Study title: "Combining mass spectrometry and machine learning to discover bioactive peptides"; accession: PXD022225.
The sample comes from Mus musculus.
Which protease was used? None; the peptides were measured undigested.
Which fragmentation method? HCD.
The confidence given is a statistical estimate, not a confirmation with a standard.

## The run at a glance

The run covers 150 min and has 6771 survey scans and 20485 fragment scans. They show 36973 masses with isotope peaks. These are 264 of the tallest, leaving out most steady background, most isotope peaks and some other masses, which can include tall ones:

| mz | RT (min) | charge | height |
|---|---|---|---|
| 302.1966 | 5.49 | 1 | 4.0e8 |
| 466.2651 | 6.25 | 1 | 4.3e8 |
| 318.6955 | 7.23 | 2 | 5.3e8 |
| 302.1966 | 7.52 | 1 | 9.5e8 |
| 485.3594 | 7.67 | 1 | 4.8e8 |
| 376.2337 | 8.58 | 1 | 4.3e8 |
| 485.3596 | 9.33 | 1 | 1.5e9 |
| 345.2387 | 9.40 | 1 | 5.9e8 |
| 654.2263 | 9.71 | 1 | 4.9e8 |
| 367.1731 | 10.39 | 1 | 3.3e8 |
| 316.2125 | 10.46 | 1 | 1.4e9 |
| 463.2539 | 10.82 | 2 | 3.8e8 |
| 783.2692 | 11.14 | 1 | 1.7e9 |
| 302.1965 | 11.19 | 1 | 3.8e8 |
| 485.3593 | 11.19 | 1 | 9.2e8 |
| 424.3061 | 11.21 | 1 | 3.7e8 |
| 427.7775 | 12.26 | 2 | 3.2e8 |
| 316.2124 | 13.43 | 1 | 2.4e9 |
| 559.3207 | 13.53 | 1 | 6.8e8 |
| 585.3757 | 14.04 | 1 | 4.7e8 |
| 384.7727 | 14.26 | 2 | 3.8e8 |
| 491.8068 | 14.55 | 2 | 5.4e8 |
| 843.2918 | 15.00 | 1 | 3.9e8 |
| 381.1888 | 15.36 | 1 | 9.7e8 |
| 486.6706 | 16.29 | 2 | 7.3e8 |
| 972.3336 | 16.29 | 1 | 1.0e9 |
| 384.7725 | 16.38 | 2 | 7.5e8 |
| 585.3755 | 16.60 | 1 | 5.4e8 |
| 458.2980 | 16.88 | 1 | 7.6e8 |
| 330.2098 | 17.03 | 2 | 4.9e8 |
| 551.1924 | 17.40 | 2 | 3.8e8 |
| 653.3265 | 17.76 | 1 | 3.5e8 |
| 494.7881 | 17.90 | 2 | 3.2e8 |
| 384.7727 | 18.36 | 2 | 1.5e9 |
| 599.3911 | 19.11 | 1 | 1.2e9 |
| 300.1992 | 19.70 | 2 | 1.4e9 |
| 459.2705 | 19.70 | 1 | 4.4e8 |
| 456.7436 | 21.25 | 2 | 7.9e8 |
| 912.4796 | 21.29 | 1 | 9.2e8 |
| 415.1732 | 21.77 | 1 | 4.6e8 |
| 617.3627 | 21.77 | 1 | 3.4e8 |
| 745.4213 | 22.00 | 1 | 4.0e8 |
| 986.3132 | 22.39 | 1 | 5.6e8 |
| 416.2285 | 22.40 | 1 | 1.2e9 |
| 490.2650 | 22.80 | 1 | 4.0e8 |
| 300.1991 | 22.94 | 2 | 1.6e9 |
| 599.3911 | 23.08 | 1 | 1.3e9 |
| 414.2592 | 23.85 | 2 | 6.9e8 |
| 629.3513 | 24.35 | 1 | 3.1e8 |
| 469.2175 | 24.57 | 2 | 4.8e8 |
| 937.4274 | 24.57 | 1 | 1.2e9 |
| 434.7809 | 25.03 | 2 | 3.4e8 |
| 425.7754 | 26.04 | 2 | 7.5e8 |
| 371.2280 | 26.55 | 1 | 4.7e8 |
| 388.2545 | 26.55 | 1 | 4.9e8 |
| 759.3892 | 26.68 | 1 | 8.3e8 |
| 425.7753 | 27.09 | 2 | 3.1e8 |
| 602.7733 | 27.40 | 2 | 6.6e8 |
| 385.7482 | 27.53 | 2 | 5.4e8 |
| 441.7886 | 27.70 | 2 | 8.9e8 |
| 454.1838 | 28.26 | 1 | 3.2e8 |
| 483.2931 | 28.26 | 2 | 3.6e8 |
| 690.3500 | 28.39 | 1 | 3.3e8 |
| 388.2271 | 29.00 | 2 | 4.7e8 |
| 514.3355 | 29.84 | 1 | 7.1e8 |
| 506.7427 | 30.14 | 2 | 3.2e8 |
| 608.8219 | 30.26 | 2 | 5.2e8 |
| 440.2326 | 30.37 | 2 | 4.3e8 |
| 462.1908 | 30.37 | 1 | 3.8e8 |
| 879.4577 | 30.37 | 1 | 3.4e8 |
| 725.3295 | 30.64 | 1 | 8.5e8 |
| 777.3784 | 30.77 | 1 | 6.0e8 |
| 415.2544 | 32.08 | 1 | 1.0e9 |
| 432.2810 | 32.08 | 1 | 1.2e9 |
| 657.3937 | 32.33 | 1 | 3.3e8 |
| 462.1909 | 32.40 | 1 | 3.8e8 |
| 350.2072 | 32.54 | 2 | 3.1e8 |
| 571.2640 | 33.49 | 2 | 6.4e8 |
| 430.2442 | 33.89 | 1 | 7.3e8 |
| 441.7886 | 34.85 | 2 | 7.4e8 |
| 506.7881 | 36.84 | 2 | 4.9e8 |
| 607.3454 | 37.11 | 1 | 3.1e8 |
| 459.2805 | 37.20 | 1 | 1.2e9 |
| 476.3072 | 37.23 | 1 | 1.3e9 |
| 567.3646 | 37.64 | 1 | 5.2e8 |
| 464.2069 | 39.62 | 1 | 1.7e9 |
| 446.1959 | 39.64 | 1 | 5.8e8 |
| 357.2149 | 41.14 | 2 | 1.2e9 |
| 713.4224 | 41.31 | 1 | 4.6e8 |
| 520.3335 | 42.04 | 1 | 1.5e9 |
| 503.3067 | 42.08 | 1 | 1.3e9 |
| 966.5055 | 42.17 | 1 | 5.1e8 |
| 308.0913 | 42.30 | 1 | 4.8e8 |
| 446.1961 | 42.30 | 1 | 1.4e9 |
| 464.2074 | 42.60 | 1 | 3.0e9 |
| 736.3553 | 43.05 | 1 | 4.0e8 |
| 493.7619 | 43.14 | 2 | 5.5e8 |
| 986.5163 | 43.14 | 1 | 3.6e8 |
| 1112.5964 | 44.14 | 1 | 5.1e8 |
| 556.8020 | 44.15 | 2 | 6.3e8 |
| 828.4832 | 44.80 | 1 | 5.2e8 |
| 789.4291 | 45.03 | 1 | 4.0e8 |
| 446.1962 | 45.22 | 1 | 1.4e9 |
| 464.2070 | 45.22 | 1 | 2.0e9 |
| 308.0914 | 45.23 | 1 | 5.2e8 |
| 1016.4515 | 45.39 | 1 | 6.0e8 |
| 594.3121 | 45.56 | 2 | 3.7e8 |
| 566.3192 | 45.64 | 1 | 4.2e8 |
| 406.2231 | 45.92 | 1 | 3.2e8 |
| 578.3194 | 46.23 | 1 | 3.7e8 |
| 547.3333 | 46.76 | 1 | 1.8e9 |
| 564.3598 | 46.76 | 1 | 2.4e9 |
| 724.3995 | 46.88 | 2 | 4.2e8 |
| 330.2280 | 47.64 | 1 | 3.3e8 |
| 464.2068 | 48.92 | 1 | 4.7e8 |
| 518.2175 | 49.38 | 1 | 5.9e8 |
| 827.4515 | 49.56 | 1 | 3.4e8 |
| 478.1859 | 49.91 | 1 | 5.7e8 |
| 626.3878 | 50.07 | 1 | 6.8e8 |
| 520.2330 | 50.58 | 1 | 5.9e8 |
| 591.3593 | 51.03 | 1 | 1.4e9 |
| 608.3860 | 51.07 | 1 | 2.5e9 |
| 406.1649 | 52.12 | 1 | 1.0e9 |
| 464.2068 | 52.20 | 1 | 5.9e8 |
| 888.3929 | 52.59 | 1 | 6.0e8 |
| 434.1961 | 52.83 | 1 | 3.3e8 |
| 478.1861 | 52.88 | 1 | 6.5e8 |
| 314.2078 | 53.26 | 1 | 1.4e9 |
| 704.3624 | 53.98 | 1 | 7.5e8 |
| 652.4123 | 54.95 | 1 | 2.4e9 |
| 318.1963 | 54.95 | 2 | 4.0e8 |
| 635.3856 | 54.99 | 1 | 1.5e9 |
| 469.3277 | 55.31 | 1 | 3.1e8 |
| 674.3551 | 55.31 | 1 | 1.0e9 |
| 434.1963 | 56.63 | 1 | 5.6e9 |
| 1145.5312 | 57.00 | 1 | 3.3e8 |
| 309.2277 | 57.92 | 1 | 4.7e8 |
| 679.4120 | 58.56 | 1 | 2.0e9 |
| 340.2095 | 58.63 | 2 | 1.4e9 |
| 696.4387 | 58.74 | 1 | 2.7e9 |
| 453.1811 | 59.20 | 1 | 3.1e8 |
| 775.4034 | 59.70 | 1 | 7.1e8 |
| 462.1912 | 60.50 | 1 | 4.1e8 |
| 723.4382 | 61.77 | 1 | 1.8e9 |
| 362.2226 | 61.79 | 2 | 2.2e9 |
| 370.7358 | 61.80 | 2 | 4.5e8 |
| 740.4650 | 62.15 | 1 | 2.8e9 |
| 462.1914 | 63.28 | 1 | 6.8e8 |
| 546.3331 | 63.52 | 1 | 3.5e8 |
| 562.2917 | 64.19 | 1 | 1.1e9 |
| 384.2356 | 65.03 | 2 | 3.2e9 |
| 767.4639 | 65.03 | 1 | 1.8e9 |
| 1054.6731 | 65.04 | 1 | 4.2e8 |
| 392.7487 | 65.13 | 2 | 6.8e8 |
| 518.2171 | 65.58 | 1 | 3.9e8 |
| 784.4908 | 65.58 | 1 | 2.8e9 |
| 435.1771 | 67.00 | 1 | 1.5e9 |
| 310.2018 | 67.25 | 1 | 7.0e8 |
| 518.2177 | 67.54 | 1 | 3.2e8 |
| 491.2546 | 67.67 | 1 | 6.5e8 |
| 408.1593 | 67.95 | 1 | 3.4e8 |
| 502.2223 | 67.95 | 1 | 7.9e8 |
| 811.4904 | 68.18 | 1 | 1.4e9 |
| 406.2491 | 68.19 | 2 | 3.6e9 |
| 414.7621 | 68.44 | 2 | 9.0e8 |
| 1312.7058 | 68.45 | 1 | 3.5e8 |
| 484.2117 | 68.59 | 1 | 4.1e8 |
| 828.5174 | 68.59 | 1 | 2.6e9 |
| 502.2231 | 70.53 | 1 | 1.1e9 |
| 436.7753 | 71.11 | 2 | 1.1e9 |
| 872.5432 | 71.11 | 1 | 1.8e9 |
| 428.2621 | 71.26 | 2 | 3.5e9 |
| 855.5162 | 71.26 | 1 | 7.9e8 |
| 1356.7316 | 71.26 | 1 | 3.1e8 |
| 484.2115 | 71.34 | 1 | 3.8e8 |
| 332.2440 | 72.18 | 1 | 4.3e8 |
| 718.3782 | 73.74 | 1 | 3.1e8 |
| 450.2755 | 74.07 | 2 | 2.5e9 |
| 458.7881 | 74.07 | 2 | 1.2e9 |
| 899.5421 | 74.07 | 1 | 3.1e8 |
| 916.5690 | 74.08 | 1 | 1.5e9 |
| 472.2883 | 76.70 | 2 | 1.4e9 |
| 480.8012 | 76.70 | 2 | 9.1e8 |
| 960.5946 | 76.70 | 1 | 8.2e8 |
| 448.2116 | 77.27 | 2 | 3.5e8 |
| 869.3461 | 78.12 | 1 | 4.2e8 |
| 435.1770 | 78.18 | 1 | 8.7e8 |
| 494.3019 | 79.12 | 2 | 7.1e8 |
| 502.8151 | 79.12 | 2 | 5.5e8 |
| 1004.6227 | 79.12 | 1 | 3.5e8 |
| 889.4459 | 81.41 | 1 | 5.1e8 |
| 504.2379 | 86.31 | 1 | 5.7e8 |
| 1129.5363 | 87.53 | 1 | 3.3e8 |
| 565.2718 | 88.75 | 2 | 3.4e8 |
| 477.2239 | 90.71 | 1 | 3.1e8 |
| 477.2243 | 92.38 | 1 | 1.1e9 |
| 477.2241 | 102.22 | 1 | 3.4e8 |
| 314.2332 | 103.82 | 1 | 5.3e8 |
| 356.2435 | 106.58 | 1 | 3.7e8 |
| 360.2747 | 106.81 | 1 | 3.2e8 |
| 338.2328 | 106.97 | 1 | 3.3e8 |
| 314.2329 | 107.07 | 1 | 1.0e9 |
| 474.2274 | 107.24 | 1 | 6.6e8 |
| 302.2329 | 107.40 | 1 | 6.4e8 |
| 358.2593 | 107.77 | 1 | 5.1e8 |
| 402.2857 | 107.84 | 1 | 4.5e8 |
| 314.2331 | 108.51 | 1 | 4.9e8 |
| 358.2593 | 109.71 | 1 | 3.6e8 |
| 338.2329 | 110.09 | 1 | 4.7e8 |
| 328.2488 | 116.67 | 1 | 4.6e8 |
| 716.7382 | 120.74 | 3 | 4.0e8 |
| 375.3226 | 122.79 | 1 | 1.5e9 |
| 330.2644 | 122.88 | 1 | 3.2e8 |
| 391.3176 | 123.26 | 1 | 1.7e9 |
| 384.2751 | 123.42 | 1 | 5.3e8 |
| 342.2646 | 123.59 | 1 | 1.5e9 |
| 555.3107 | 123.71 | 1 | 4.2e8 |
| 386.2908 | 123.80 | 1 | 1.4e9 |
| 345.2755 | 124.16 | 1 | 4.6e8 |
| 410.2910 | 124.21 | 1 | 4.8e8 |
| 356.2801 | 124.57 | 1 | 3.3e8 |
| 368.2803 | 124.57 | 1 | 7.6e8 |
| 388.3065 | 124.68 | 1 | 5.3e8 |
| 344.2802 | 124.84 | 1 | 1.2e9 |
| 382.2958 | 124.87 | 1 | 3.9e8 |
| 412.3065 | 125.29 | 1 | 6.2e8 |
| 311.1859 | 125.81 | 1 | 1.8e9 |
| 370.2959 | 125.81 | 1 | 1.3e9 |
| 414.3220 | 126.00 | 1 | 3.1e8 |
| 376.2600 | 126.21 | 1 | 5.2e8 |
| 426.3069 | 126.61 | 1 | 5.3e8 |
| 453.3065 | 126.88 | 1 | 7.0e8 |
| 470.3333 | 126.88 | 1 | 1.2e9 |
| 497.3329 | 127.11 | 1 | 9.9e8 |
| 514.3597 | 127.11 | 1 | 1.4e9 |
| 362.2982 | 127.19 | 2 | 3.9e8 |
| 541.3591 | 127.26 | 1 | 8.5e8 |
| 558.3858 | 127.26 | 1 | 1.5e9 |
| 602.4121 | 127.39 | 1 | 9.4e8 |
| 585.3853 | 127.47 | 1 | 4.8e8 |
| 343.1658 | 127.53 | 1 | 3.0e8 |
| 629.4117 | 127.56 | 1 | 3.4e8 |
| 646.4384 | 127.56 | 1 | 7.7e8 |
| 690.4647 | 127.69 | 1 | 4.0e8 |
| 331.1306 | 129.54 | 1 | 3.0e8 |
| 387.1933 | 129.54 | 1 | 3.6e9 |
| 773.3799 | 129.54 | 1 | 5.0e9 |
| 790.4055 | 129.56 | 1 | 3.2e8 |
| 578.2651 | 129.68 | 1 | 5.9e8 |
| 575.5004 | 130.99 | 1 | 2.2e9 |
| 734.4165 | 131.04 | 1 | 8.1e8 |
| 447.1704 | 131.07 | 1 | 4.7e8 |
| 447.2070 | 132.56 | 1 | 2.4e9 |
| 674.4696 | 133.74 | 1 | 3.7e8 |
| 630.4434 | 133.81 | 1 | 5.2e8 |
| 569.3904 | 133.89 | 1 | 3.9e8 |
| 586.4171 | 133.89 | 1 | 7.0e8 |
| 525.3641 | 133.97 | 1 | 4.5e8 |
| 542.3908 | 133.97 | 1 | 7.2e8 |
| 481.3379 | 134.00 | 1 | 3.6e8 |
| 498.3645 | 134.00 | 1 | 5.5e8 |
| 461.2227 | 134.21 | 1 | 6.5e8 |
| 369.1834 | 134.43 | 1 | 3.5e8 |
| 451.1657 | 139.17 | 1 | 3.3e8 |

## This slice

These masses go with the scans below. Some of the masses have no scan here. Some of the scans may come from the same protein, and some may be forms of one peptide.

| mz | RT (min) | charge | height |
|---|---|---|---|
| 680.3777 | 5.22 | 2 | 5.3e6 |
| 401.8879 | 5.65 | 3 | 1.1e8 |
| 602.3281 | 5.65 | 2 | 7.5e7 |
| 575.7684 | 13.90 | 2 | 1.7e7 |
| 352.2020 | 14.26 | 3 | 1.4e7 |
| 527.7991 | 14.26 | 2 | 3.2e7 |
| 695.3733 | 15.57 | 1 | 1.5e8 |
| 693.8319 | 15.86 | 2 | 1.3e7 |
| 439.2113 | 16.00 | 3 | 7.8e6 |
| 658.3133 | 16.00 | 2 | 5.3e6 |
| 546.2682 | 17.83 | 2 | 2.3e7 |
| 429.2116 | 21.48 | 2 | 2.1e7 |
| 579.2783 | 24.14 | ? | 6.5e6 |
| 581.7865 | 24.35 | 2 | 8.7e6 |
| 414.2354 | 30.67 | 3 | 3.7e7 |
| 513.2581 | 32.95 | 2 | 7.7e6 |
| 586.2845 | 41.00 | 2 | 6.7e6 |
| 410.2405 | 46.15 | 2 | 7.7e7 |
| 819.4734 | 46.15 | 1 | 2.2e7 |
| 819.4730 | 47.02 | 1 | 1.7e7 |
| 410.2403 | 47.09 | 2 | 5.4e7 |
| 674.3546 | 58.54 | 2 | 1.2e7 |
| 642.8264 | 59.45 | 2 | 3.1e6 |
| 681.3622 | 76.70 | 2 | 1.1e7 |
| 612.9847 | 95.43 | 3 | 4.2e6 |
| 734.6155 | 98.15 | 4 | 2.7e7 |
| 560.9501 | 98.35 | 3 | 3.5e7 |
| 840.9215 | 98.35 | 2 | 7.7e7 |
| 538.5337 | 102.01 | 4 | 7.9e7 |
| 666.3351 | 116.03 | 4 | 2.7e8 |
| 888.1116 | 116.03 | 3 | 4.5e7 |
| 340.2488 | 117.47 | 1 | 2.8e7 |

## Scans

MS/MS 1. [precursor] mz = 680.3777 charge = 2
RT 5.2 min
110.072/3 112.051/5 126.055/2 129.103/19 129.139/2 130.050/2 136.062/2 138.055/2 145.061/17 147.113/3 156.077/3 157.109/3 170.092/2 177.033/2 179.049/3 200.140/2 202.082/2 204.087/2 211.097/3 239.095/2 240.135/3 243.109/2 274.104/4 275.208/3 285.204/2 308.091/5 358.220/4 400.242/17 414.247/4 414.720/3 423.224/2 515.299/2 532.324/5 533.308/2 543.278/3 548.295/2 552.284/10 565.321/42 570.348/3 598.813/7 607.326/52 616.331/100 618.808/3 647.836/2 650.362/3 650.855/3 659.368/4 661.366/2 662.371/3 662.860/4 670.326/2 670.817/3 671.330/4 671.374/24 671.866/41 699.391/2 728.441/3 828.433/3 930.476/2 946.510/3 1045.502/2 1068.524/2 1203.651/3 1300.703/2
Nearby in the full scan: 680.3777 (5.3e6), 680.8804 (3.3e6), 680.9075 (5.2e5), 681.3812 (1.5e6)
Proposed peptides:
  RKEREEWAKK, 99%
Protein: Cytochrome b-c1 complex subunit 7 (Uqcrb, Q9D855)
Labelled peaks:
ion	m/z
y1-H2O	129.103
y1	147.113
y2	275.208
b2	285.204
b3	414.247
b6++	414.720
y4-NH3	515.299
y4	532.324
b8++	543.278
b4	570.348
b9-NH3++	598.813
b9++	607.326
y5	661.366
precursor-H2O++	671.374
precursor-NH3++	671.866
b5	699.391
b6	828.433
y7	946.510
b8-NH3	1068.524
y9	1203.651

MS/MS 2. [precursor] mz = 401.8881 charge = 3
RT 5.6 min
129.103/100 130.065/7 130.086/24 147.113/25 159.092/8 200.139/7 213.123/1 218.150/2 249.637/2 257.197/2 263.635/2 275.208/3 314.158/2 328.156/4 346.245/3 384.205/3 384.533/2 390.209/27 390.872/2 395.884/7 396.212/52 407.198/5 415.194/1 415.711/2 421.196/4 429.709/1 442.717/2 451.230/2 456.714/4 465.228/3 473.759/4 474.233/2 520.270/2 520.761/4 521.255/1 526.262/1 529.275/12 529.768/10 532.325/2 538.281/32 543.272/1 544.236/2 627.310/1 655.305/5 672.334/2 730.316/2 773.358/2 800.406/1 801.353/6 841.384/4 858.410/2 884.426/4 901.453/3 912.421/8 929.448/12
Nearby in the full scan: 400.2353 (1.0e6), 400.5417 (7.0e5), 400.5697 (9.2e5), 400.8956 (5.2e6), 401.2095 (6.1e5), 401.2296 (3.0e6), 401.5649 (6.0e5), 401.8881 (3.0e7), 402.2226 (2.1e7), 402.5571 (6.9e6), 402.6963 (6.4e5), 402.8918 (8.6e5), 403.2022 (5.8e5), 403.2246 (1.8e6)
Against scan 1, this peptide measures about 156.10 Da lighter. Recurring here: that scan's y1, y2 and y4. Shifted by that mass, divided by the ion's charge: scan 1's b6 to 672.334 (b5 here), b8++ to 465.228 (b7++ here), b9++ to 529.275 (b8++ here).
Proposed peptides:
  KEREEWAKK, 99%
Protein: Cytochrome b-c1 complex subunit 7 (Uqcrb, Q9D855)
Labelled peaks:
ion	m/z
y1-H2O	129.103
y1-NH3	130.086
y1	147.113
imm W	159.092
int. AK	200.139
y2-H2O	257.197
b4-NH3++	263.635
y2	275.208
b5-NH3++	328.156
y3	346.245
precursor-H2O+++	395.884
precursor-NH3+++	396.212
int. ERE	415.194
b6-NH3++	421.196
b6++	429.709
b7-NH3++	456.714
b7++	465.228
y7++	473.759
b8-H2O++	520.270
b8-NH3++	520.761
b4-NH3	526.262
b8++	529.275
y8-NH3++	529.768
y4	532.325
y8++	538.281
int. EREE	544.236
b5-NH3	655.305
b5	672.334
b6-NH3	841.384
b6	858.410
a7	901.453
b7-NH3	912.421
b7	929.448

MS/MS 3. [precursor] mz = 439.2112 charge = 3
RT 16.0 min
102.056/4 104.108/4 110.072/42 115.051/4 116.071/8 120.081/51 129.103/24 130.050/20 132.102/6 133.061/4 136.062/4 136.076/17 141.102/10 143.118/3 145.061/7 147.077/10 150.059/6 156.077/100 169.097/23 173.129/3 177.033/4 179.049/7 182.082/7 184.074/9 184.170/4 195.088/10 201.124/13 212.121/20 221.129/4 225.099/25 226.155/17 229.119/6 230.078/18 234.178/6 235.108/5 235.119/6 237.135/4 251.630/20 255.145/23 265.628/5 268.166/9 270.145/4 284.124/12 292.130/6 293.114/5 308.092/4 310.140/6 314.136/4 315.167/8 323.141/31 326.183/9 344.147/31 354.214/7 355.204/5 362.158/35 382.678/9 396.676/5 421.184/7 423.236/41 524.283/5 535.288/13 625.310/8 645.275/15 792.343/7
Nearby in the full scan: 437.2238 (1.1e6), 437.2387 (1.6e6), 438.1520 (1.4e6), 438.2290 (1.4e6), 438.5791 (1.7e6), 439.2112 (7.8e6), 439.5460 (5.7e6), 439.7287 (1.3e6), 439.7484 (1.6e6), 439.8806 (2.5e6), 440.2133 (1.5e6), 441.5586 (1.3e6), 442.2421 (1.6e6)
Proposed peptides:
  SHHPADFTPAVH, 99%
Protein: Hemoglobin subunit alpha (Hba, P01942) (or a close relative)
Labelled peaks:
ion	m/z
imm H	110.072
imm F	120.081
int. PA-CO	141.102
y1	156.077
int. PA	169.097
y4++	212.121
b2	225.099
int. HP	235.119
y2-H2O	237.135
y2	255.145
b5++	265.628
int. PAV	268.166
int. TPA	270.145
int. PAD	284.124
b6-H2O++	314.136
b6++	323.141
y3	326.183
b3-H2O	344.147
b3	362.158
b7++	396.676
int. HPAD	421.184
y4	423.236
y5	524.283
b6	645.275
b7	792.343

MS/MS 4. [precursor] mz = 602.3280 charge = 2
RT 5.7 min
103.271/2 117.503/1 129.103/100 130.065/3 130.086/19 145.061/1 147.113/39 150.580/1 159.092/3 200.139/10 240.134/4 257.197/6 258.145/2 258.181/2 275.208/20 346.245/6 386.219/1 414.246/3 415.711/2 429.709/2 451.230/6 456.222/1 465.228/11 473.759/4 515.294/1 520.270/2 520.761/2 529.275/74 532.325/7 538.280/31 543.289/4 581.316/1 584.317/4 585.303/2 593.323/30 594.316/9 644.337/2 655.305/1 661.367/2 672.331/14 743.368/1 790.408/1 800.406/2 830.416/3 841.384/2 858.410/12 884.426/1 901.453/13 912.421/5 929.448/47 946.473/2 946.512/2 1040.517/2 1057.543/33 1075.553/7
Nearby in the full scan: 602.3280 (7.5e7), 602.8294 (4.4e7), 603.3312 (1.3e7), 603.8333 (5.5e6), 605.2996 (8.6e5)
Same neutral mass as scan 2, in a different charge state and at about the same time. The peaks in common include scan 2's b7++, b8++, y1, y2, y3, y4, y7++ and y8++.
Proposed peptides:
  KEREEWAKK, 99%
Protein: Cytochrome b-c1 complex subunit 7 (Uqcrb, Q9D855)
Labelled peaks:
ion	m/z
y1-H2O	129.103
y1-NH3	130.086
y1	147.113
imm W	159.092
int. AK	200.139
b2-H2O	240.134
y2-H2O	257.197
b2	258.145
y2-NH3	258.181
y2	275.208
y3	346.245
int. WAK	386.219
b3	414.246
b6++	429.709
b7-H2O++	456.222
b7++	465.228
y7++	473.759
y4-NH3	515.294
b8-H2O++	520.270
b8-NH3++	520.761
b8++	529.275
y4	532.325
y8++	538.280
b4	543.289
precursor-H2O++	593.323
y5-NH3	644.337
b5-NH3	655.305
y5	661.367
b5	672.331
y6	790.408
a6	830.416
b6-NH3	841.384
b6	858.410
a7	901.453
b7-NH3	912.421
b7	929.448
y7	946.512
b8-NH3	1040.517
b8	1057.543
y8	1075.553

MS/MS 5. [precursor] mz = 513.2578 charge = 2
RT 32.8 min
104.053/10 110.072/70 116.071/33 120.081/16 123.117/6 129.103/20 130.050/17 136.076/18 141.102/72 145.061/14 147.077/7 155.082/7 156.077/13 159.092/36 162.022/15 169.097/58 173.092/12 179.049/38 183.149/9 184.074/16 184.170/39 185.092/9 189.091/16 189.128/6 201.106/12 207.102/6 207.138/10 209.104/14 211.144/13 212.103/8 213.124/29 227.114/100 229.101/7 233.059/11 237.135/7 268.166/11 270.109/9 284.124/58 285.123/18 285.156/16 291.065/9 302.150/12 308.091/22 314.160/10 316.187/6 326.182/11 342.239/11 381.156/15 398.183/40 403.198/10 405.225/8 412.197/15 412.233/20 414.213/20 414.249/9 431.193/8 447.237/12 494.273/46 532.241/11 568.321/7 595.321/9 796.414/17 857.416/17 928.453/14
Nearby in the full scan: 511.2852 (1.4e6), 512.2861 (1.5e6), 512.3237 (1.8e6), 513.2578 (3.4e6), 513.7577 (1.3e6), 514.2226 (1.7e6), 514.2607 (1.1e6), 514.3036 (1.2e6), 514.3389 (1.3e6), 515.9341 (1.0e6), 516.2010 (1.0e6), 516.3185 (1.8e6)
Proposed peptides:
  PADFTPAVHA, 99%
Protein: Hemoglobin subunit alpha (Hba, P01942) (or a close relative)
Labelled peaks:
ion	m/z
imm H	110.072
imm F	120.081
a2	141.102
b2	169.097
y2-H2O	209.104
y2	227.114
int. PAV	268.166
b3	284.124
y3	326.182
a4	403.198
int. PAVH	405.225
b4	431.193
y5	494.273
b5	532.241
y6	595.321
y8	857.416
y9	928.453

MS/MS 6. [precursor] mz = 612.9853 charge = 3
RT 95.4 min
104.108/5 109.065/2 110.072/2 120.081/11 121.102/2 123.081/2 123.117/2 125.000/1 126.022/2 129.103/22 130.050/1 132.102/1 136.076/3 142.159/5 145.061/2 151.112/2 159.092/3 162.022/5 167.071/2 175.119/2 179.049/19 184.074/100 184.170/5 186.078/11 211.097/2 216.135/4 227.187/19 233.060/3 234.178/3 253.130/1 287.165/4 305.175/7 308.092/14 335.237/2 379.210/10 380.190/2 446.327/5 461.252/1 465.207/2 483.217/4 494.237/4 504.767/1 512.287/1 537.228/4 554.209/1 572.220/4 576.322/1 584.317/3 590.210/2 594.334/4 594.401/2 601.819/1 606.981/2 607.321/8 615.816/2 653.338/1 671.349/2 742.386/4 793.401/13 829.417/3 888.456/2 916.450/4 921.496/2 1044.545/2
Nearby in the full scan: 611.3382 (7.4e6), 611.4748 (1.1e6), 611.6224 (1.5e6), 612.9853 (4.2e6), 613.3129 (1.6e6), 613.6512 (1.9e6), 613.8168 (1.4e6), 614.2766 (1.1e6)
Proposed peptides:
  [Acetyl]-AGRSAVSASSKWLDGFR, 99%
Protein: Cytochrome b-c1 complex subunit 7 (Uqcrb, Q9D855)
Labelled peaks:
ion	m/z
imm F	120.081
imm W	159.092
y1	175.119
y3	379.210
y7++	461.252
y4	494.237
y8++	504.767
b6	584.317
precursor-H2O+++	606.981
y5	607.321
b12++	615.816
b7-H2O	653.338
b7	671.349
b8	742.386
y6	793.401
b9	829.417
a10	888.456
b10	916.450
y7	921.496
b11	1044.545

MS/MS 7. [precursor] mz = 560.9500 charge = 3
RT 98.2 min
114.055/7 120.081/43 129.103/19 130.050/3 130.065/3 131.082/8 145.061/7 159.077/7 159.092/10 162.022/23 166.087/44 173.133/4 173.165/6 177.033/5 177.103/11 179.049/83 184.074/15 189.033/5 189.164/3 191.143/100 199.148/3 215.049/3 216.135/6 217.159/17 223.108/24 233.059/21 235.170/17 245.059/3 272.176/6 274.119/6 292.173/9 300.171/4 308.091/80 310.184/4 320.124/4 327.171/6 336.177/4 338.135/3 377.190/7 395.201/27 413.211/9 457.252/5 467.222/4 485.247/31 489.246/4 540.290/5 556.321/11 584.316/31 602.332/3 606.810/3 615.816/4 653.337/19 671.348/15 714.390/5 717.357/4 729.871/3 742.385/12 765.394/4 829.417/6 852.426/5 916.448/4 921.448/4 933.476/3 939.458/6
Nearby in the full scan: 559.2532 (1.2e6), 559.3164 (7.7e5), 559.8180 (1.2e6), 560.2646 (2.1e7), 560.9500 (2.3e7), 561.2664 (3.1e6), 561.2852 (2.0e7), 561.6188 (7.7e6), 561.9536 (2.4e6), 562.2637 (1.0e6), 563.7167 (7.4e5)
Against scan 6, this peptide measures about 156.11 Da lighter. Recurring here: scan 6's b6, b7, b8, b9, b10 and b12++. Moved by the same mass: scan 6's y3 to 223.108 (y2 here), y4 to 338.135 (y3 here), y7 to 765.394 (y6 here).
Proposed peptides:
  [Acetyl]-AGRSAVSASSKWLDGF, 99%
Protein: Cytochrome b-c1 complex subunit 7 (Uqcrb, Q9D855)
Labelled peaks:
ion	m/z
b1	114.055
imm F	120.081
imm W	159.092
y1	166.087
y2	223.108
y3-H2O	320.124
b7++	336.177
y3	338.135
a5	457.252
b5	485.247
int. SSKW	489.246
a6	556.321
b6	584.316
b12-H2O++	606.810
b12++	615.816
b7-H2O	653.337
b7	671.348
a8	714.390
b14++	729.871
b8	742.385
y6	765.394
b9	829.417
y7	852.426
b10	916.448
y8-H2O	921.448
y8	939.458

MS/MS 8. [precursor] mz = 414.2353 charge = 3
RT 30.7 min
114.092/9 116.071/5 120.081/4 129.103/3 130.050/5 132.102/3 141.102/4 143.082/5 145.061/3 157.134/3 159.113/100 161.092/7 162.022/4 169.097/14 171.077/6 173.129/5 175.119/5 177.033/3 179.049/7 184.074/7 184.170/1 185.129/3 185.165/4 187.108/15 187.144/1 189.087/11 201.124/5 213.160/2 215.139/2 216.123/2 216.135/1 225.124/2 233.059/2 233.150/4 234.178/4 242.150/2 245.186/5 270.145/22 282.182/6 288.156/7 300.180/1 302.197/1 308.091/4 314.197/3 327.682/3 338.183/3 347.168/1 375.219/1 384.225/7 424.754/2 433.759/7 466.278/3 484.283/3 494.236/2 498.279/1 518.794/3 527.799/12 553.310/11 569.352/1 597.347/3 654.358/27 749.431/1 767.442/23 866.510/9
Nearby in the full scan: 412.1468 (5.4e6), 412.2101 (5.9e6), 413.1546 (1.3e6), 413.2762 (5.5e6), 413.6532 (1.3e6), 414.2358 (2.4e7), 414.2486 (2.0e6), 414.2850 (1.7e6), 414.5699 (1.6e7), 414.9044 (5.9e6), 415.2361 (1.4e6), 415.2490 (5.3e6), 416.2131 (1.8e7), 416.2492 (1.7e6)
Proposed peptides:
  SVSTVLTSKYR, 99%
Protein: Hemoglobin subunit alpha (Hba, P01942) (or a close relative)
Labelled peaks:
ion	m/z
a2	159.113
int. ST-CO	161.092
b2-H2O	169.097
int. ST-H2O	171.077
int. TV-CO	173.129
y1	175.119
int. VL-CO	185.165
b2	187.108
int. LT-CO	187.144
int. ST	189.087
int. TV	201.124
int. VL	213.160
int. LT	215.139
int. SK	216.135
int. VST-H2O	270.145
int. VST	288.156
y5++	327.682
y2	338.183
y6-H2O++	375.219
y6++	384.225
y7-H2O++	424.754
y7++	433.759
y3	466.278
y8++	484.283
y9-H2O++	518.794
y9++	527.799
y4	553.310
y5	654.358
y6-H2O	749.431
y6	767.442
y7	866.510

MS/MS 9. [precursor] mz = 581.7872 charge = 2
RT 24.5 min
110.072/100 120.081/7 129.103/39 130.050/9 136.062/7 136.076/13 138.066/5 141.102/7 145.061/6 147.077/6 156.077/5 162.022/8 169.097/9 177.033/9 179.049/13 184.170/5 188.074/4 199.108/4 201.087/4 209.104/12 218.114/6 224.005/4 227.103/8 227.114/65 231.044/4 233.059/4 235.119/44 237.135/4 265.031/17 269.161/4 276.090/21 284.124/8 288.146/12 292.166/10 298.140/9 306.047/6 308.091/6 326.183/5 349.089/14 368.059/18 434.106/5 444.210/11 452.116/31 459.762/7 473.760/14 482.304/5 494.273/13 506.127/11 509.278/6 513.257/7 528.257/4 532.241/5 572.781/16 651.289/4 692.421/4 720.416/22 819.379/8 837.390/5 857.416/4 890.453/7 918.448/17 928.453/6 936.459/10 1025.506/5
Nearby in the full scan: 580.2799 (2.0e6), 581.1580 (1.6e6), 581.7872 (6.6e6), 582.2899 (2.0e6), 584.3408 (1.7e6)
Compared with scan 5, this peptide measures about 137.06 Da heavier. Recurring here: scan 5's y2, y3, y5, y8 and y9.
Proposed peptides:
  HPADFTPAVHA, 99%
Protein: Hemoglobin subunit alpha (Hba, P01942) (or a close relative)
Labelled peaks:
ion	m/z
imm H	110.072
imm F	120.081
int. PA-CO	141.102
int. PA	169.097
int. TP	199.108
y2-H2O	209.104
y2	227.114
b2	235.119
int. VH	237.135
int. PAD	284.124
b3-H2O	288.146
y3	326.183
y5	494.273
y10++	513.257
b10-H2O++	528.257
int. PADFT	532.241
precursor-H2O++	572.781
b6-H2O	651.289
b8-H2O	819.379
b8	837.390
y8	857.416
b9-H2O	918.448
y9	928.453
b9	936.459
y10	1025.506

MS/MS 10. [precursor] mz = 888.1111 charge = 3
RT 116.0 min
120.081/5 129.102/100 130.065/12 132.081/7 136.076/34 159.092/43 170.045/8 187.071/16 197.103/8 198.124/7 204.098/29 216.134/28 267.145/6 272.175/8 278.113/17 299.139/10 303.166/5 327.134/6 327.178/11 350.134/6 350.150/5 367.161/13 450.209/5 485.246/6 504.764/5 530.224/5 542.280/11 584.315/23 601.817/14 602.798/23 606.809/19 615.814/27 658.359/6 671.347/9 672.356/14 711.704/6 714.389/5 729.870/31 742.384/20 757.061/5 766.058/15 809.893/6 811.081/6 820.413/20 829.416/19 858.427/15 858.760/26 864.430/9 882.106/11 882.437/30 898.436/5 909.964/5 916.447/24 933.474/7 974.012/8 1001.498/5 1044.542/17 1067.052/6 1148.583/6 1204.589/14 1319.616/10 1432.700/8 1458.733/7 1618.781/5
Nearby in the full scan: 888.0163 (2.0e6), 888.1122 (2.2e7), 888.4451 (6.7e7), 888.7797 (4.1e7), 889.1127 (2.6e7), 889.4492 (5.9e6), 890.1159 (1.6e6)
Compared with scan 6, the neutral mass is about 825.38 Da heavier. The peaks in common include scan 6's b6, b7, b8, b9, b10, b11 and b12++. Shifted by that mass: scan 6's y3 to 1204.589 (y9 here), y4 to 1319.616 (y10 here), y5 to 1432.700 (y11 here), y6 to 1618.781 (y12 here).
Proposed peptides:
  [Acetyl]-AGRSAVSASSKWLDGFRKWYYNA, 99%
Protein: Cytochrome b-c1 complex subunit 7 (Uqcrb, Q9D855)
Labelled peaks:
ion	m/z
imm F	120.081
imm Y	136.076
imm W	159.092
y2-NH3	187.071
int. SK-H2O	198.124
y2	204.098
int. SK	216.134
int. YN	278.113
int. YY-CO	299.139
int. SSK	303.166
int. YY	327.134
b3	327.178
y3-NH3	350.134
int. WY	350.150
y3	367.161
b10-NH3++	450.209
b5	485.246
y4	530.224
b6	584.315
y9++	602.798
b12-H2O++	606.809
b12++	615.814
b7	671.347
b13++	672.356
a8	714.389
b14++	729.870
b8	742.384
y12++	809.893
b9	829.416
precursor-H2O+++	882.106
precursor-NH3+++	882.437
b10-H2O	898.436
b17++	909.964
b10	916.447
b18++	974.012
b11	1044.542
b19++	1067.052
b20++	1148.583
y9	1204.589
y10	1319.616
y11	1432.700
b14	1458.733
y12	1618.781

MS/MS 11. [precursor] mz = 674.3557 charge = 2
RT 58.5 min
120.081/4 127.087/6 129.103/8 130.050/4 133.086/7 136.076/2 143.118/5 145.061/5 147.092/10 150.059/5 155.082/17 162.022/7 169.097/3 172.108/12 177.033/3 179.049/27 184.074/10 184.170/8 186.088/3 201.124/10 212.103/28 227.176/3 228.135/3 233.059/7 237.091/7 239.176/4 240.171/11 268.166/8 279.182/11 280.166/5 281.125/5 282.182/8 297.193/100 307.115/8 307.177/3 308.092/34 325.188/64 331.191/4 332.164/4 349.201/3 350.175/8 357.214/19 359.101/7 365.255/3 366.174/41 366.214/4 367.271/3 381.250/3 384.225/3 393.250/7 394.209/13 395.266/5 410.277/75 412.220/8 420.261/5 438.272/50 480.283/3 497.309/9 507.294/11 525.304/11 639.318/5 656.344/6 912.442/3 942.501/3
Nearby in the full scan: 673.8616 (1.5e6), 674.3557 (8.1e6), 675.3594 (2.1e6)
Proposed peptides:
  APVGISTAMGMISL, 75%
Protein: Heparin cofactor 2 (Serpind1, P49182), if the peptide is right
Labelled peaks:
ion	m/z
b2	169.097
y2-H2O	201.124
a3	240.171
b3	268.166
a4	297.193
b4-H2O	307.177
b4	325.188
int. MIS	332.164
int. VGIS	357.214
a5	410.277
b5-H2O	420.261
b5	438.272
a6	497.309
b6-H2O	507.294
b6	525.304

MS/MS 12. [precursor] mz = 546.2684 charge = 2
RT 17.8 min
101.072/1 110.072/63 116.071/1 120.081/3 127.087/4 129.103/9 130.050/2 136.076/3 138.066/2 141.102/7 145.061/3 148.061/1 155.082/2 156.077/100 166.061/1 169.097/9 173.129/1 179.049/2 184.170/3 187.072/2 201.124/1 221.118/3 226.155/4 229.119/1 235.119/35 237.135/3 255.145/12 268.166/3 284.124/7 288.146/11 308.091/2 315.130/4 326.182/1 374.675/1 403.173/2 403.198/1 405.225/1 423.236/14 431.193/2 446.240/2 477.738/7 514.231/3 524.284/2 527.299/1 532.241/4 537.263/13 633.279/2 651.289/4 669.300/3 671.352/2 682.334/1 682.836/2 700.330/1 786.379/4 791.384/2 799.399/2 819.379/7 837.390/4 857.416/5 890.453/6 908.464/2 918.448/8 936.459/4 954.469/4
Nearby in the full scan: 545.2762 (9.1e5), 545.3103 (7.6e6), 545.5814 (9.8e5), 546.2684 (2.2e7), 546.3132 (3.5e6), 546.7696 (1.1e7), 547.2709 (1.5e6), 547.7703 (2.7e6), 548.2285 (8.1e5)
Compared with scan 9, this peptide measures about 71.04 Da lighter. The peaks in common include that scan's b2, b8 and b9. Shifted by that mass: scan 9's y2 to 156.077 (y1 here), y3 to 255.145 (y2 here), y5 to 423.236 (y4 here), y8 to 786.379 (y7 here), y9 to 857.416 (y8 here).
Proposed peptides:
  HPADFTPAVH, 99%
Protein: Hemoglobin subunit alpha (Hba, P01942) (or a close relative)
Labelled peaks:
ion	m/z
imm H	110.072
imm F	120.081
y1-H2O	138.066
int. PA-CO	141.102
y1	156.077
int. PA	169.097
int. AD	187.072
b2	235.119
y2-H2O	237.135
y2	255.145
int. PAV	268.166
int. PAD	284.124
b3-H2O	288.146
y3	326.182
b7-H2O++	374.675
b4-H2O	403.173
y4-H2O	405.225
y4	423.236
int. PADF	431.193
y9++	477.738
y5	524.284
int. PADFT	532.241
precursor-H2O++	537.263
b6-H2O	651.289
b6	669.300
y6	671.352
y7	786.379
b8-H2O	819.379
b8	837.390
y8	857.416
a9	908.464
b9-H2O	918.448
b9	936.459
y9	954.469

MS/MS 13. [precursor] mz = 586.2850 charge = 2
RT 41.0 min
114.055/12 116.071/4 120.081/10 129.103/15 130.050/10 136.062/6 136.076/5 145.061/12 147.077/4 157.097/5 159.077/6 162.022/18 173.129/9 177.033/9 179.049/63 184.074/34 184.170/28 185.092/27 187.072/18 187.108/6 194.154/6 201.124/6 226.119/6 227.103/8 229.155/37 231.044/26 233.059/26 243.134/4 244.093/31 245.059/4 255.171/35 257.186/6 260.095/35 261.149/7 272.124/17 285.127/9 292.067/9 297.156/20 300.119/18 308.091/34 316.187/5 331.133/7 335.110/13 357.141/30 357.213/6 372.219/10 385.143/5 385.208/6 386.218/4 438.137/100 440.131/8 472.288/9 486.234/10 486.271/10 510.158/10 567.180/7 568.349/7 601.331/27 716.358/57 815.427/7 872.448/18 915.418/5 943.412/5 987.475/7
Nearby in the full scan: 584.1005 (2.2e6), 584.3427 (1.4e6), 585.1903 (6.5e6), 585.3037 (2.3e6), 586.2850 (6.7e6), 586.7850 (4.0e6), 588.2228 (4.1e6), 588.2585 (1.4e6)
Proposed peptides:
  [Acetyl]-AADGVDERSPL, 99%
Protein: Type 2 phosphatidylinositol 4,5-bisphosphate 4-phosphatase (Pip4p2, Q9CZX7)
Labelled peaks:
ion	m/z
b1	114.055
a2	157.097
b2	185.092
y2	229.155
int. ADG	244.093
a3	272.124
b3	300.119
y3	316.187
b4	357.141
y4	472.288
y5	601.331
y6	716.358
y7	815.427
y8	872.448
a9	915.418
b9	943.412
y9	987.475

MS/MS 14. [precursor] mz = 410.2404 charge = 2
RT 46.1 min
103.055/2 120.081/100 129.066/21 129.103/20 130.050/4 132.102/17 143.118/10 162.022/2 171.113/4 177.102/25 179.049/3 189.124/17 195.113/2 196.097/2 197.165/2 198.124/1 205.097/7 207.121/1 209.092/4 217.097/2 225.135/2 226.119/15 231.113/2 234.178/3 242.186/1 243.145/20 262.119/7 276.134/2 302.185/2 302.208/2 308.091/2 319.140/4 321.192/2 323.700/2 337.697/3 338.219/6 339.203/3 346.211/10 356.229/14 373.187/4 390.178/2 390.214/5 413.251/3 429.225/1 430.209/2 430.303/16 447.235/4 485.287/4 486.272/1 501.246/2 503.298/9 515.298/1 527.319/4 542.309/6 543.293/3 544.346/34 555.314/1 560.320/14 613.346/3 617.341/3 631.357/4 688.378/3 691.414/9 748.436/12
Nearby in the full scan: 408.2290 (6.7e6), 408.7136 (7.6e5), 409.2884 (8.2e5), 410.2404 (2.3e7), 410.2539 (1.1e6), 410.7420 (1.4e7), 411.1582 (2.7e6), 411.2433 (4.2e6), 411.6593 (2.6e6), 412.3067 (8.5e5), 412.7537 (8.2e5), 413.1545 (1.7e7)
Proposed peptides:
  AGFNKLGL, 99%
Protein: Cytochrome b-c1 complex subunit 7 (Uqcrb, Q9D855)
Labelled peaks:
ion	m/z
imm F	120.081
b2	129.066
y1	132.102
y2-H2O	171.113
int. GF-CO	177.102
y2	189.124
int. GF	205.097
int. KL	242.186
int. NK	243.145
int. FN	262.119
b3	276.134
y3	302.208
int. GFN	319.140
y6-NH3++	337.697
y6++	346.211
int. NKL	356.229
b4	390.178
int. FNK	390.214
int. NKLG	413.251
y4	430.303
int. GFNK	447.235
b5-NH3	501.246
int. FNKL	503.298
y5-NH3	527.319
y5	544.346
b6-H2O	613.346
b6	631.357
b7	688.378
y6	691.414
y7	748.436

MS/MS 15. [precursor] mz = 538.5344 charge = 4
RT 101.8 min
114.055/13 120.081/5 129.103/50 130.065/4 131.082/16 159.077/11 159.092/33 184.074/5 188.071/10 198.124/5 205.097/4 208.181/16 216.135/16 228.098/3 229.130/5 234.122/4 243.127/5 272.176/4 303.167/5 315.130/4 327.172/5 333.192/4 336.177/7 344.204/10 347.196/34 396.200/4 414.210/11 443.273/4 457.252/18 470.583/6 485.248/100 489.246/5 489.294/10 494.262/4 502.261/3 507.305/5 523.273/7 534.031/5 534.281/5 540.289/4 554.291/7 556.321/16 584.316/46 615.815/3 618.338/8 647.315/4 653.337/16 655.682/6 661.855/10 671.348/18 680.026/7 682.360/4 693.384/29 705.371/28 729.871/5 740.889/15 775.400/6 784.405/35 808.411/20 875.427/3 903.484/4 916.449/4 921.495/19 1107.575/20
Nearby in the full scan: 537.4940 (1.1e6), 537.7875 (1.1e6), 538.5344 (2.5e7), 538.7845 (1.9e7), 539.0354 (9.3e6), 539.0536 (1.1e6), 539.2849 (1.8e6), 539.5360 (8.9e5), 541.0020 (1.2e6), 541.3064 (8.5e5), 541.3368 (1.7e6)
Against scan 6, the neutral mass is about 314.17 Da heavier. The peaks in common include that scan's b6, b7, b10 and b12++. Shifted by that mass: scan 6's y1 to 489.294 (y3 here), y3 to 693.384 (y5 here), y4 to 808.411 (y6 here), y5 to 921.495 (y7 here), y6 to 1107.575 (y8 here).
Proposed peptides:
  [Acetyl]-AGRSAVSASSKWLDGFRKW, 99%
Protein: Cytochrome b-c1 complex subunit 7 (Uqcrb, Q9D855)
Labelled peaks:
ion	m/z
b1	114.055
imm F	120.081
int. SA-CO	131.082
int. SA	159.077
imm W	159.092
int. SK-H2O	198.124
y1	205.097
int. SK	216.135
b5-H2O++	234.122
b5++	243.127
int. SSK	303.167
y2	333.192
b7++	336.177
y5++	347.196
b4-H2O	396.200
b4	414.210
a5	457.252
y11+++	470.583
b5	485.248
int. SSKW	489.246
y3	489.294
y12+++	494.262
y13+++	523.273
precursor-H2O++++	534.031
precursor-NH3++++	534.281
y8++	554.291
a6	556.321
b6	584.316
b12++	615.815
y9++	618.338
b7-H2O	653.337
y10++	661.855
b7	671.348
y18+++	680.026
y5	693.384
y11++	705.371
b14++	729.871
y12++	740.889
y13-H2O++	775.400
y13++	784.405
y6	808.411
y7-H2O	903.484
b10	916.449
y7	921.495
y8	1107.575

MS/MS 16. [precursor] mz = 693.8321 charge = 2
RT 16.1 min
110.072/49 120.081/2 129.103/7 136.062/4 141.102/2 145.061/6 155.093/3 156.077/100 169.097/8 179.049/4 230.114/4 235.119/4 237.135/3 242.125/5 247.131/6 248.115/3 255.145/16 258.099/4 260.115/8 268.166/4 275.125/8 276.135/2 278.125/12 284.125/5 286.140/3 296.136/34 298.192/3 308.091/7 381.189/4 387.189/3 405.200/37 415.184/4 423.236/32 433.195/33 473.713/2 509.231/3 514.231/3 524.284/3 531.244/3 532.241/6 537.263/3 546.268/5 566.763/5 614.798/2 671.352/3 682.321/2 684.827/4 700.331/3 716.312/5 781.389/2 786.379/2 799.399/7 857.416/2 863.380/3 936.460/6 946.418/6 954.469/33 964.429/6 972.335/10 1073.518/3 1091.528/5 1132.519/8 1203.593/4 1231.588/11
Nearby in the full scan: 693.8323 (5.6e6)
Relative to scan 3, the neutral mass is about 71.04 Da heavier. Shared peaks include that scan's y1, y2, y4 and y5. Shifted by that mass: scan 3's b2 to 296.136 (b3 here), b3 to 433.195 (b4 here), b6 to 716.312 (b7 here), b7 to 863.380 (b8 here).
Proposed peptides:
  ASHHPADFTPAVH, 99%
Protein: Hemoglobin subunit alpha (Hba, P01942) (or a close relative)
Labelled peaks:
ion	m/z
imm H	110.072
imm F	120.081
int. PA-CO	141.102
y1	156.077
int. PA	169.097
int. HP	235.119
y2-H2O	237.135
int. HH-CO	247.131
y2	255.145
int. PAV	268.166
int. HH	275.125
b3-H2O	278.125
int. PAD	284.125
b3	296.136
a4	405.200
b4-H2O	415.184
y4	423.236
b4	433.195
b9-H2O++	473.713
y5	524.284
b10++	531.244
int. PADFT	532.241
y10-H2O++	537.263
y10++	546.268
b11++	566.763
y11++	614.798
y6	671.352
precursor-H2O++	684.827
b7	716.312
y7	786.379
y8	857.416
b8	863.380
y9-H2O	936.460
b9-H2O	946.418
y9	954.469
b9	964.429
y10-H2O	1073.518
y10	1091.528
b11	1132.519
a12	1203.593
b12	1231.588

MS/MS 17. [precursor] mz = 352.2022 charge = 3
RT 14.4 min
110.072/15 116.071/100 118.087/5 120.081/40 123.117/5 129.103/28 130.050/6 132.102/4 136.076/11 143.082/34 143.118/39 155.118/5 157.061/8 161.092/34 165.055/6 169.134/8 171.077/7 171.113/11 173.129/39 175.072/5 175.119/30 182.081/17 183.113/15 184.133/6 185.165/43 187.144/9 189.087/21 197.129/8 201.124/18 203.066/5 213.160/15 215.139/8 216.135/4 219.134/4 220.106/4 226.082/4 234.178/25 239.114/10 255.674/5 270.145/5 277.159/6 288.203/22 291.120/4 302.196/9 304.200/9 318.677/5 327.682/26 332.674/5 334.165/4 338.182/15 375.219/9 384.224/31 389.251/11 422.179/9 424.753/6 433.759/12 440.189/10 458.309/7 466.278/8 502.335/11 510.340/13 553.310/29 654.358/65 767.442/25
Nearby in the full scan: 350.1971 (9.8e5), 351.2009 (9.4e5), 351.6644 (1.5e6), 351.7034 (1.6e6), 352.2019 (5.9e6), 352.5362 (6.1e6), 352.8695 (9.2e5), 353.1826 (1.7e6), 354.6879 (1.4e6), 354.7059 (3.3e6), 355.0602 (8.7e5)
Compared with scan 8, this peptide measures about 186.10 Da lighter. Recurring here: scan 8's y2, y3, y4, y5, y5++, y6, y6++ and y7++.
Proposed peptides:
  STVLTSKYR, 99%
Protein: Hemoglobin subunit alpha (Hba, P01942) (or a close relative)
Labelled peaks:
ion	m/z
imm Y	136.076
a2	161.092
b2-H2O	171.077
y1	175.119
b2	189.087
b3-H2O	270.145
y4++	277.159
y5-H2O++	318.677
y5++	327.682
y2	338.182
y6-H2O++	375.219
y6++	384.224
y7-H2O++	424.753
y7++	433.759
y3	466.278
y4	553.310
y5	654.358
y6	767.442

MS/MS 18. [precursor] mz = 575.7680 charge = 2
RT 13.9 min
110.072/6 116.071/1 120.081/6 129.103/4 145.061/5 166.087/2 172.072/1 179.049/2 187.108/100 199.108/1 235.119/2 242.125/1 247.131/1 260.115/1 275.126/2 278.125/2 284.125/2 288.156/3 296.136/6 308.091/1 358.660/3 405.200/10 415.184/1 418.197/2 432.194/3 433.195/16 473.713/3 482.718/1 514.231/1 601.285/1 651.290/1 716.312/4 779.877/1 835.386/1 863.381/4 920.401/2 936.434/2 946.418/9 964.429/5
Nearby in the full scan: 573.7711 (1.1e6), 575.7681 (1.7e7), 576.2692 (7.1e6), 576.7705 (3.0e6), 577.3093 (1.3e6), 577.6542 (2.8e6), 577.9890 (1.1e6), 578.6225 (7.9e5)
Relative to scan 16, this peptide measures about 236.13 Da lighter. Shared peaks include scan 16's b3, b4, b7, b8 and b9. Shifted by that mass: scan 16's y4 to 187.108 (y2 here), y5 to 288.156 (y3 here).
Proposed peptides:
  ASHHPADFTPA, 99%
Protein: Hemoglobin subunit alpha (Hba, P01942) (or a close relative)
Labelled peaks:
ion	m/z
imm H	110.072
imm F	120.081
y2	187.108
int. TP	199.108
int. HP	235.119
int. HH-CO	247.131
int. HH	275.126
b3-H2O	278.125
int. PAD	284.125
y3	288.156
b3	296.136
b7++	358.660
a4	405.200
b4-H2O	415.184
b8++	432.194
b4	433.195
b9-H2O++	473.713
b9++	482.718
b6	601.285
b7	716.312
a8	835.386
b8	863.381
a9	936.434
b9-H2O	946.418
b9	964.429

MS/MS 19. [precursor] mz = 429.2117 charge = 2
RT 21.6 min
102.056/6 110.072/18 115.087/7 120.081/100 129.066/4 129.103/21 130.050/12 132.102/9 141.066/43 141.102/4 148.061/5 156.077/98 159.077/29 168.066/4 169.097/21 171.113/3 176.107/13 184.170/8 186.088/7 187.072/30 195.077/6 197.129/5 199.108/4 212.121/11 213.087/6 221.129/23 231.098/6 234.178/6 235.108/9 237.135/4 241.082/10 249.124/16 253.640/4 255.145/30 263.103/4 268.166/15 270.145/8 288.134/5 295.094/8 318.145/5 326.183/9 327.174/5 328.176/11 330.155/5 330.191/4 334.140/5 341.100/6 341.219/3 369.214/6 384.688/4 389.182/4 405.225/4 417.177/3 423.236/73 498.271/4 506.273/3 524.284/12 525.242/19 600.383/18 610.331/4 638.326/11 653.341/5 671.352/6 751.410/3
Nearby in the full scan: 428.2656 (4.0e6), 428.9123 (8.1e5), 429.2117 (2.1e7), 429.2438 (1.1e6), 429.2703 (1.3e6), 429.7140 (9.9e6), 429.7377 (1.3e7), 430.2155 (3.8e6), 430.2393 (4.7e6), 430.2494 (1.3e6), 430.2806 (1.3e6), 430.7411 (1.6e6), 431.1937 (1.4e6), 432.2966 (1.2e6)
Against scan 12, the neutral mass is about 234.11 Da lighter. Shared peaks include that scan's y1, y2, y3, y4, y5 and y6.
Proposed peptides:
  ADFTPAVH, 99%
Protein: Hemoglobin subunit alpha (Hba, P01942) (or a close relative)
Labelled peaks:
ion	m/z
imm H	110.072
imm F	120.081
int. PA-CO	141.102
y1	156.077
a2	159.077
int. PA	169.097
int. AV	171.113
b2	187.072
int. TP	199.108
y4++	212.121
int. FT-CO	221.129
int. DF-CO	235.108
y2-H2O	237.135
int. FT	249.124
y5-H2O++	253.640
y2	255.145
int. DF	263.103
int. PAV	268.166
int. TPA	270.145
y3	326.183
y6-H2O++	327.174
b3	334.140
int. TPAV	369.214
y7-H2O++	384.688
y4-H2O	405.225
b4-H2O	417.177
y4	423.236
y5-H2O	506.273
y5	524.284
y6-H2O	653.341
y6	671.352

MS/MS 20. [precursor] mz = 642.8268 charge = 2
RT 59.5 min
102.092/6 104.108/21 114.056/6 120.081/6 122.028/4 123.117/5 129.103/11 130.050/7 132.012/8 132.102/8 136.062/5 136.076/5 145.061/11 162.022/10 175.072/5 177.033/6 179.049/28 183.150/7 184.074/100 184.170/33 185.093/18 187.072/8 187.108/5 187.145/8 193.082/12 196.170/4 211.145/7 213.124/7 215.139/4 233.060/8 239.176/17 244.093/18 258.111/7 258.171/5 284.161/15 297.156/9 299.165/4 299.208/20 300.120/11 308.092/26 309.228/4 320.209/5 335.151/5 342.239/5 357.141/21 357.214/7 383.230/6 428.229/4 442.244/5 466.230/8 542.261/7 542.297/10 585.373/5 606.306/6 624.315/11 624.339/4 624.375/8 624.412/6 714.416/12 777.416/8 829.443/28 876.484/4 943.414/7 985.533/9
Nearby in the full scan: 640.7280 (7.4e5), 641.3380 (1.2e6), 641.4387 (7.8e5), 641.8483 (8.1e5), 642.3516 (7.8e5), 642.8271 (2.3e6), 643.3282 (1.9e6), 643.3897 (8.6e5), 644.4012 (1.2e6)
Against scan 13, the neutral mass is about 113.08 Da heavier. Recurring here: that scan's b1, b2, b3, b4 and b9. Moved by the same mass: that scan's y2 to 342.239 (y3 here), y4 to 585.373 (y5 here), y5 to 714.416 (y6 here), y6 to 829.443 (y7 here), y8 to 985.533 (y9 here).
Proposed peptides:
  [Acetyl]-AADGVDERSPLL, 99%
Protein: Type 2 phosphatidylinositol 4,5-bisphosphate 4-phosphatase (Pip4p2, Q9CZX7)
Labelled peaks:
ion	m/z
b1	114.056
y1	132.102
b2	185.093
b3	300.120
y3	342.239
b4	357.141
y5	585.373
y6	714.416
y7	829.443
b9	943.414
y9	985.533

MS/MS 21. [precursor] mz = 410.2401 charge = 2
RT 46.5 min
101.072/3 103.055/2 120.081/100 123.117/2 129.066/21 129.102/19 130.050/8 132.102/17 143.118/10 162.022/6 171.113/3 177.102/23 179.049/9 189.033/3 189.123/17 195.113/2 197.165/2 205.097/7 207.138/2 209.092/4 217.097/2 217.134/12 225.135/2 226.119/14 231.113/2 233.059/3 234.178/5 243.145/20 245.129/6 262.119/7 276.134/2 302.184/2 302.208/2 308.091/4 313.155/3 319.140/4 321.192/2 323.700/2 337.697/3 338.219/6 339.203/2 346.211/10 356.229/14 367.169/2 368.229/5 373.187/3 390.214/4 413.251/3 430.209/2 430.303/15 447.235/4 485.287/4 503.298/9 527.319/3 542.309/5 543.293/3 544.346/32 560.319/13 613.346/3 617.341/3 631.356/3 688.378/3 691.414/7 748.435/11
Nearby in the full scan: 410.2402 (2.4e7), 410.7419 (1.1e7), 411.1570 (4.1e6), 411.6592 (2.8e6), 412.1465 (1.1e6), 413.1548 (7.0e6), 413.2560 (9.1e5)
Same precursor as scan 14 and at about the same time. Recurring here: scan 14's y1, y2, y3, y4, y5, y6, y6++ and y7.
Proposed peptides:
  AGFNKLGL, 99%
Protein: Cytochrome b-c1 complex subunit 7 (Uqcrb, Q9D855)
Labelled peaks:
ion	m/z
a2	101.072
imm F	120.081
b2	129.066
y1	132.102
y2-H2O	171.113
int. GF-CO	177.102
y2	189.123
int. GF	205.097
int. NK	243.145
int. FN	262.119
b3	276.134
y3	302.208
int. GFN	319.140
y6-NH3++	337.697
y6++	346.211
int. NKL	356.229
int. FNK	390.214
int. NKLG	413.251
y4	430.303
int. GFNK	447.235
int. FNKL	503.298
y5-NH3	527.319
y5	544.346
b6-H2O	613.346
b6	631.356
b7	688.378
y6	691.414
y7	748.435

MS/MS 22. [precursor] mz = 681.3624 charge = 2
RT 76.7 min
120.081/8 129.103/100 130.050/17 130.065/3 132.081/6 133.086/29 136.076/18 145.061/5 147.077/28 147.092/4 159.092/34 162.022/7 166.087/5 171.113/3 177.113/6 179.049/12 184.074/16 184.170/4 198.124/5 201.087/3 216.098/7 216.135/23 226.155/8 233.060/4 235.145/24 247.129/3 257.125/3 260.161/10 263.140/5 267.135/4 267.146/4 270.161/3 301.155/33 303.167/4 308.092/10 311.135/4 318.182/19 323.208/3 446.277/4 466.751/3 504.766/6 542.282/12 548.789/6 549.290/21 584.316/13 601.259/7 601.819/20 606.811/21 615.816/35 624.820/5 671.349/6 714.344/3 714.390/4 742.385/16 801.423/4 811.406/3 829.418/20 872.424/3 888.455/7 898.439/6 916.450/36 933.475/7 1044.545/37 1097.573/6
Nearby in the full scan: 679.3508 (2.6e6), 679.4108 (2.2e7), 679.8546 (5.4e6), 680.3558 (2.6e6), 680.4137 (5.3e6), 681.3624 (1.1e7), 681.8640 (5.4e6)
Compared with scan 7, this peptide measures about 319.12 Da lighter. Shared peaks include that scan's b6, b7, b8, b9, b10 and b12++. Shifted by that mass: scan 7's y6 to 446.277 (y3 here).
Proposed peptides:
  [Acetyl]-AGRSAVSASSKWL, 99%
Protein: Cytochrome b-c1 complex subunit 7 (Uqcrb, Q9D855)
Labelled peaks:
ion	m/z
imm W	159.092
int. SSK	303.167
y2	318.182
y3	446.277
b6	584.316
b12-H2O++	606.811
b12++	615.816
b7	671.349
a8	714.390
b8	742.385
a9	801.423
b9-H2O	811.406
b9	829.418
a10	888.455
b10-H2O	898.439
b10	916.450
b11	1044.545

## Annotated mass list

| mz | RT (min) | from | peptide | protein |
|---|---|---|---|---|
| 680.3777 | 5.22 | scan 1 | RKEREEWAKK | Uqcrb |
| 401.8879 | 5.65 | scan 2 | KEREEWAKK | Uqcrb |
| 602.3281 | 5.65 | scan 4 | KEREEWAKK | Uqcrb |
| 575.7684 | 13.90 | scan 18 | ASHHPADFTPA | Hba (or a close relative) |
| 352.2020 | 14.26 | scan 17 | STVLTSKYR | Hba (or a close relative) |
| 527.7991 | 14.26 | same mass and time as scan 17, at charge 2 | STVLTSKYR | Hba (or a close relative) |
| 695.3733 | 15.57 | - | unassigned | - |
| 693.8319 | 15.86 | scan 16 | ASHHPADFTPAVH | Hba (or a close relative) |
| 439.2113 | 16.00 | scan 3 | SHHPADFTPAVH | Hba (or a close relative) |
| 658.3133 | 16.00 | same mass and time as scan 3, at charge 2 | SHHPADFTPAVH | Hba (or a close relative) |
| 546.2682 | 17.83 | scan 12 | HPADFTPAVH | Hba (or a close relative) |
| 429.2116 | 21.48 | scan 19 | ADFTPAVH | Hba (or a close relative) |
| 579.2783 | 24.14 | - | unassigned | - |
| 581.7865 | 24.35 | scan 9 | HPADFTPAVHA | Hba (or a close relative) |
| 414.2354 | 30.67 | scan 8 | SVSTVLTSKYR | Hba (or a close relative) |
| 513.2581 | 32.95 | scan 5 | PADFTPAVHA | Hba (or a close relative) |
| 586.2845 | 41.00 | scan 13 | [Acetyl]-AADGVDERSPL | Pip4p2 |
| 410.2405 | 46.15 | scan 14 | AGFNKLGL | Uqcrb |
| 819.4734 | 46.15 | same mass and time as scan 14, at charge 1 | AGFNKLGL | Uqcrb |
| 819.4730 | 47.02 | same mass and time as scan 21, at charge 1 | AGFNKLGL | Uqcrb |
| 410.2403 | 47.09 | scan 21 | AGFNKLGL | Uqcrb |
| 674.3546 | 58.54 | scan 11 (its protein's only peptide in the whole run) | APVGISTAMGMISL (uncertain) | Serpind1, if the peptide is right (rests on one peptide) |
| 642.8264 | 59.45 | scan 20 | [Acetyl]-AADGVDERSPLL | Pip4p2 |
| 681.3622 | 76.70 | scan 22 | [Acetyl]-AGRSAVSASSKWL | Uqcrb |
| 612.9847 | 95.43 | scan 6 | [Acetyl]-AGRSAVSASSKWLDGFR | Uqcrb |
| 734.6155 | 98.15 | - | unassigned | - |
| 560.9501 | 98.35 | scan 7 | [Acetyl]-AGRSAVSASSKWLDGF | Uqcrb |
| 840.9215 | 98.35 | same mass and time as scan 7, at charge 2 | [Acetyl]-AGRSAVSASSKWLDGF | Uqcrb |
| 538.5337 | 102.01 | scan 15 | [Acetyl]-AGRSAVSASSKWLDGFRKW | Uqcrb |
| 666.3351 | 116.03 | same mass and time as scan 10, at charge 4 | [Acetyl]-AGRSAVSASSKWLDGFRKWYYNA | Uqcrb |
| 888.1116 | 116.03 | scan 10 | [Acetyl]-AGRSAVSASSKWLDGFRKWYYNA | Uqcrb |
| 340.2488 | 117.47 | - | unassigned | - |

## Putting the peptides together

- Scans 1, 2, 4, 6, 7, 10, 14, 15, 21 and 22: 8 peptides of Cytochrome b-c1 complex subunit 7 (Uqcrb, Q9D855). These scans cover residues 2-32 and 102-111 of its 111 residues.
- Scans 3, 5, 8, 9, 12, 16, 17, 18 and 19: 9 peptides of Hemoglobin subunit alpha (Hba, P01942). These scans cover residues 111-124 and 132-142 of its 142 residues.
- Scans 13 and 20: 2 peptides of Type 2 phosphatidylinositol 4,5-bisphosphate 4-phosphatase (Pip4p2, Q9CZX7). These scans cover residues 2-13 of its 257 residues.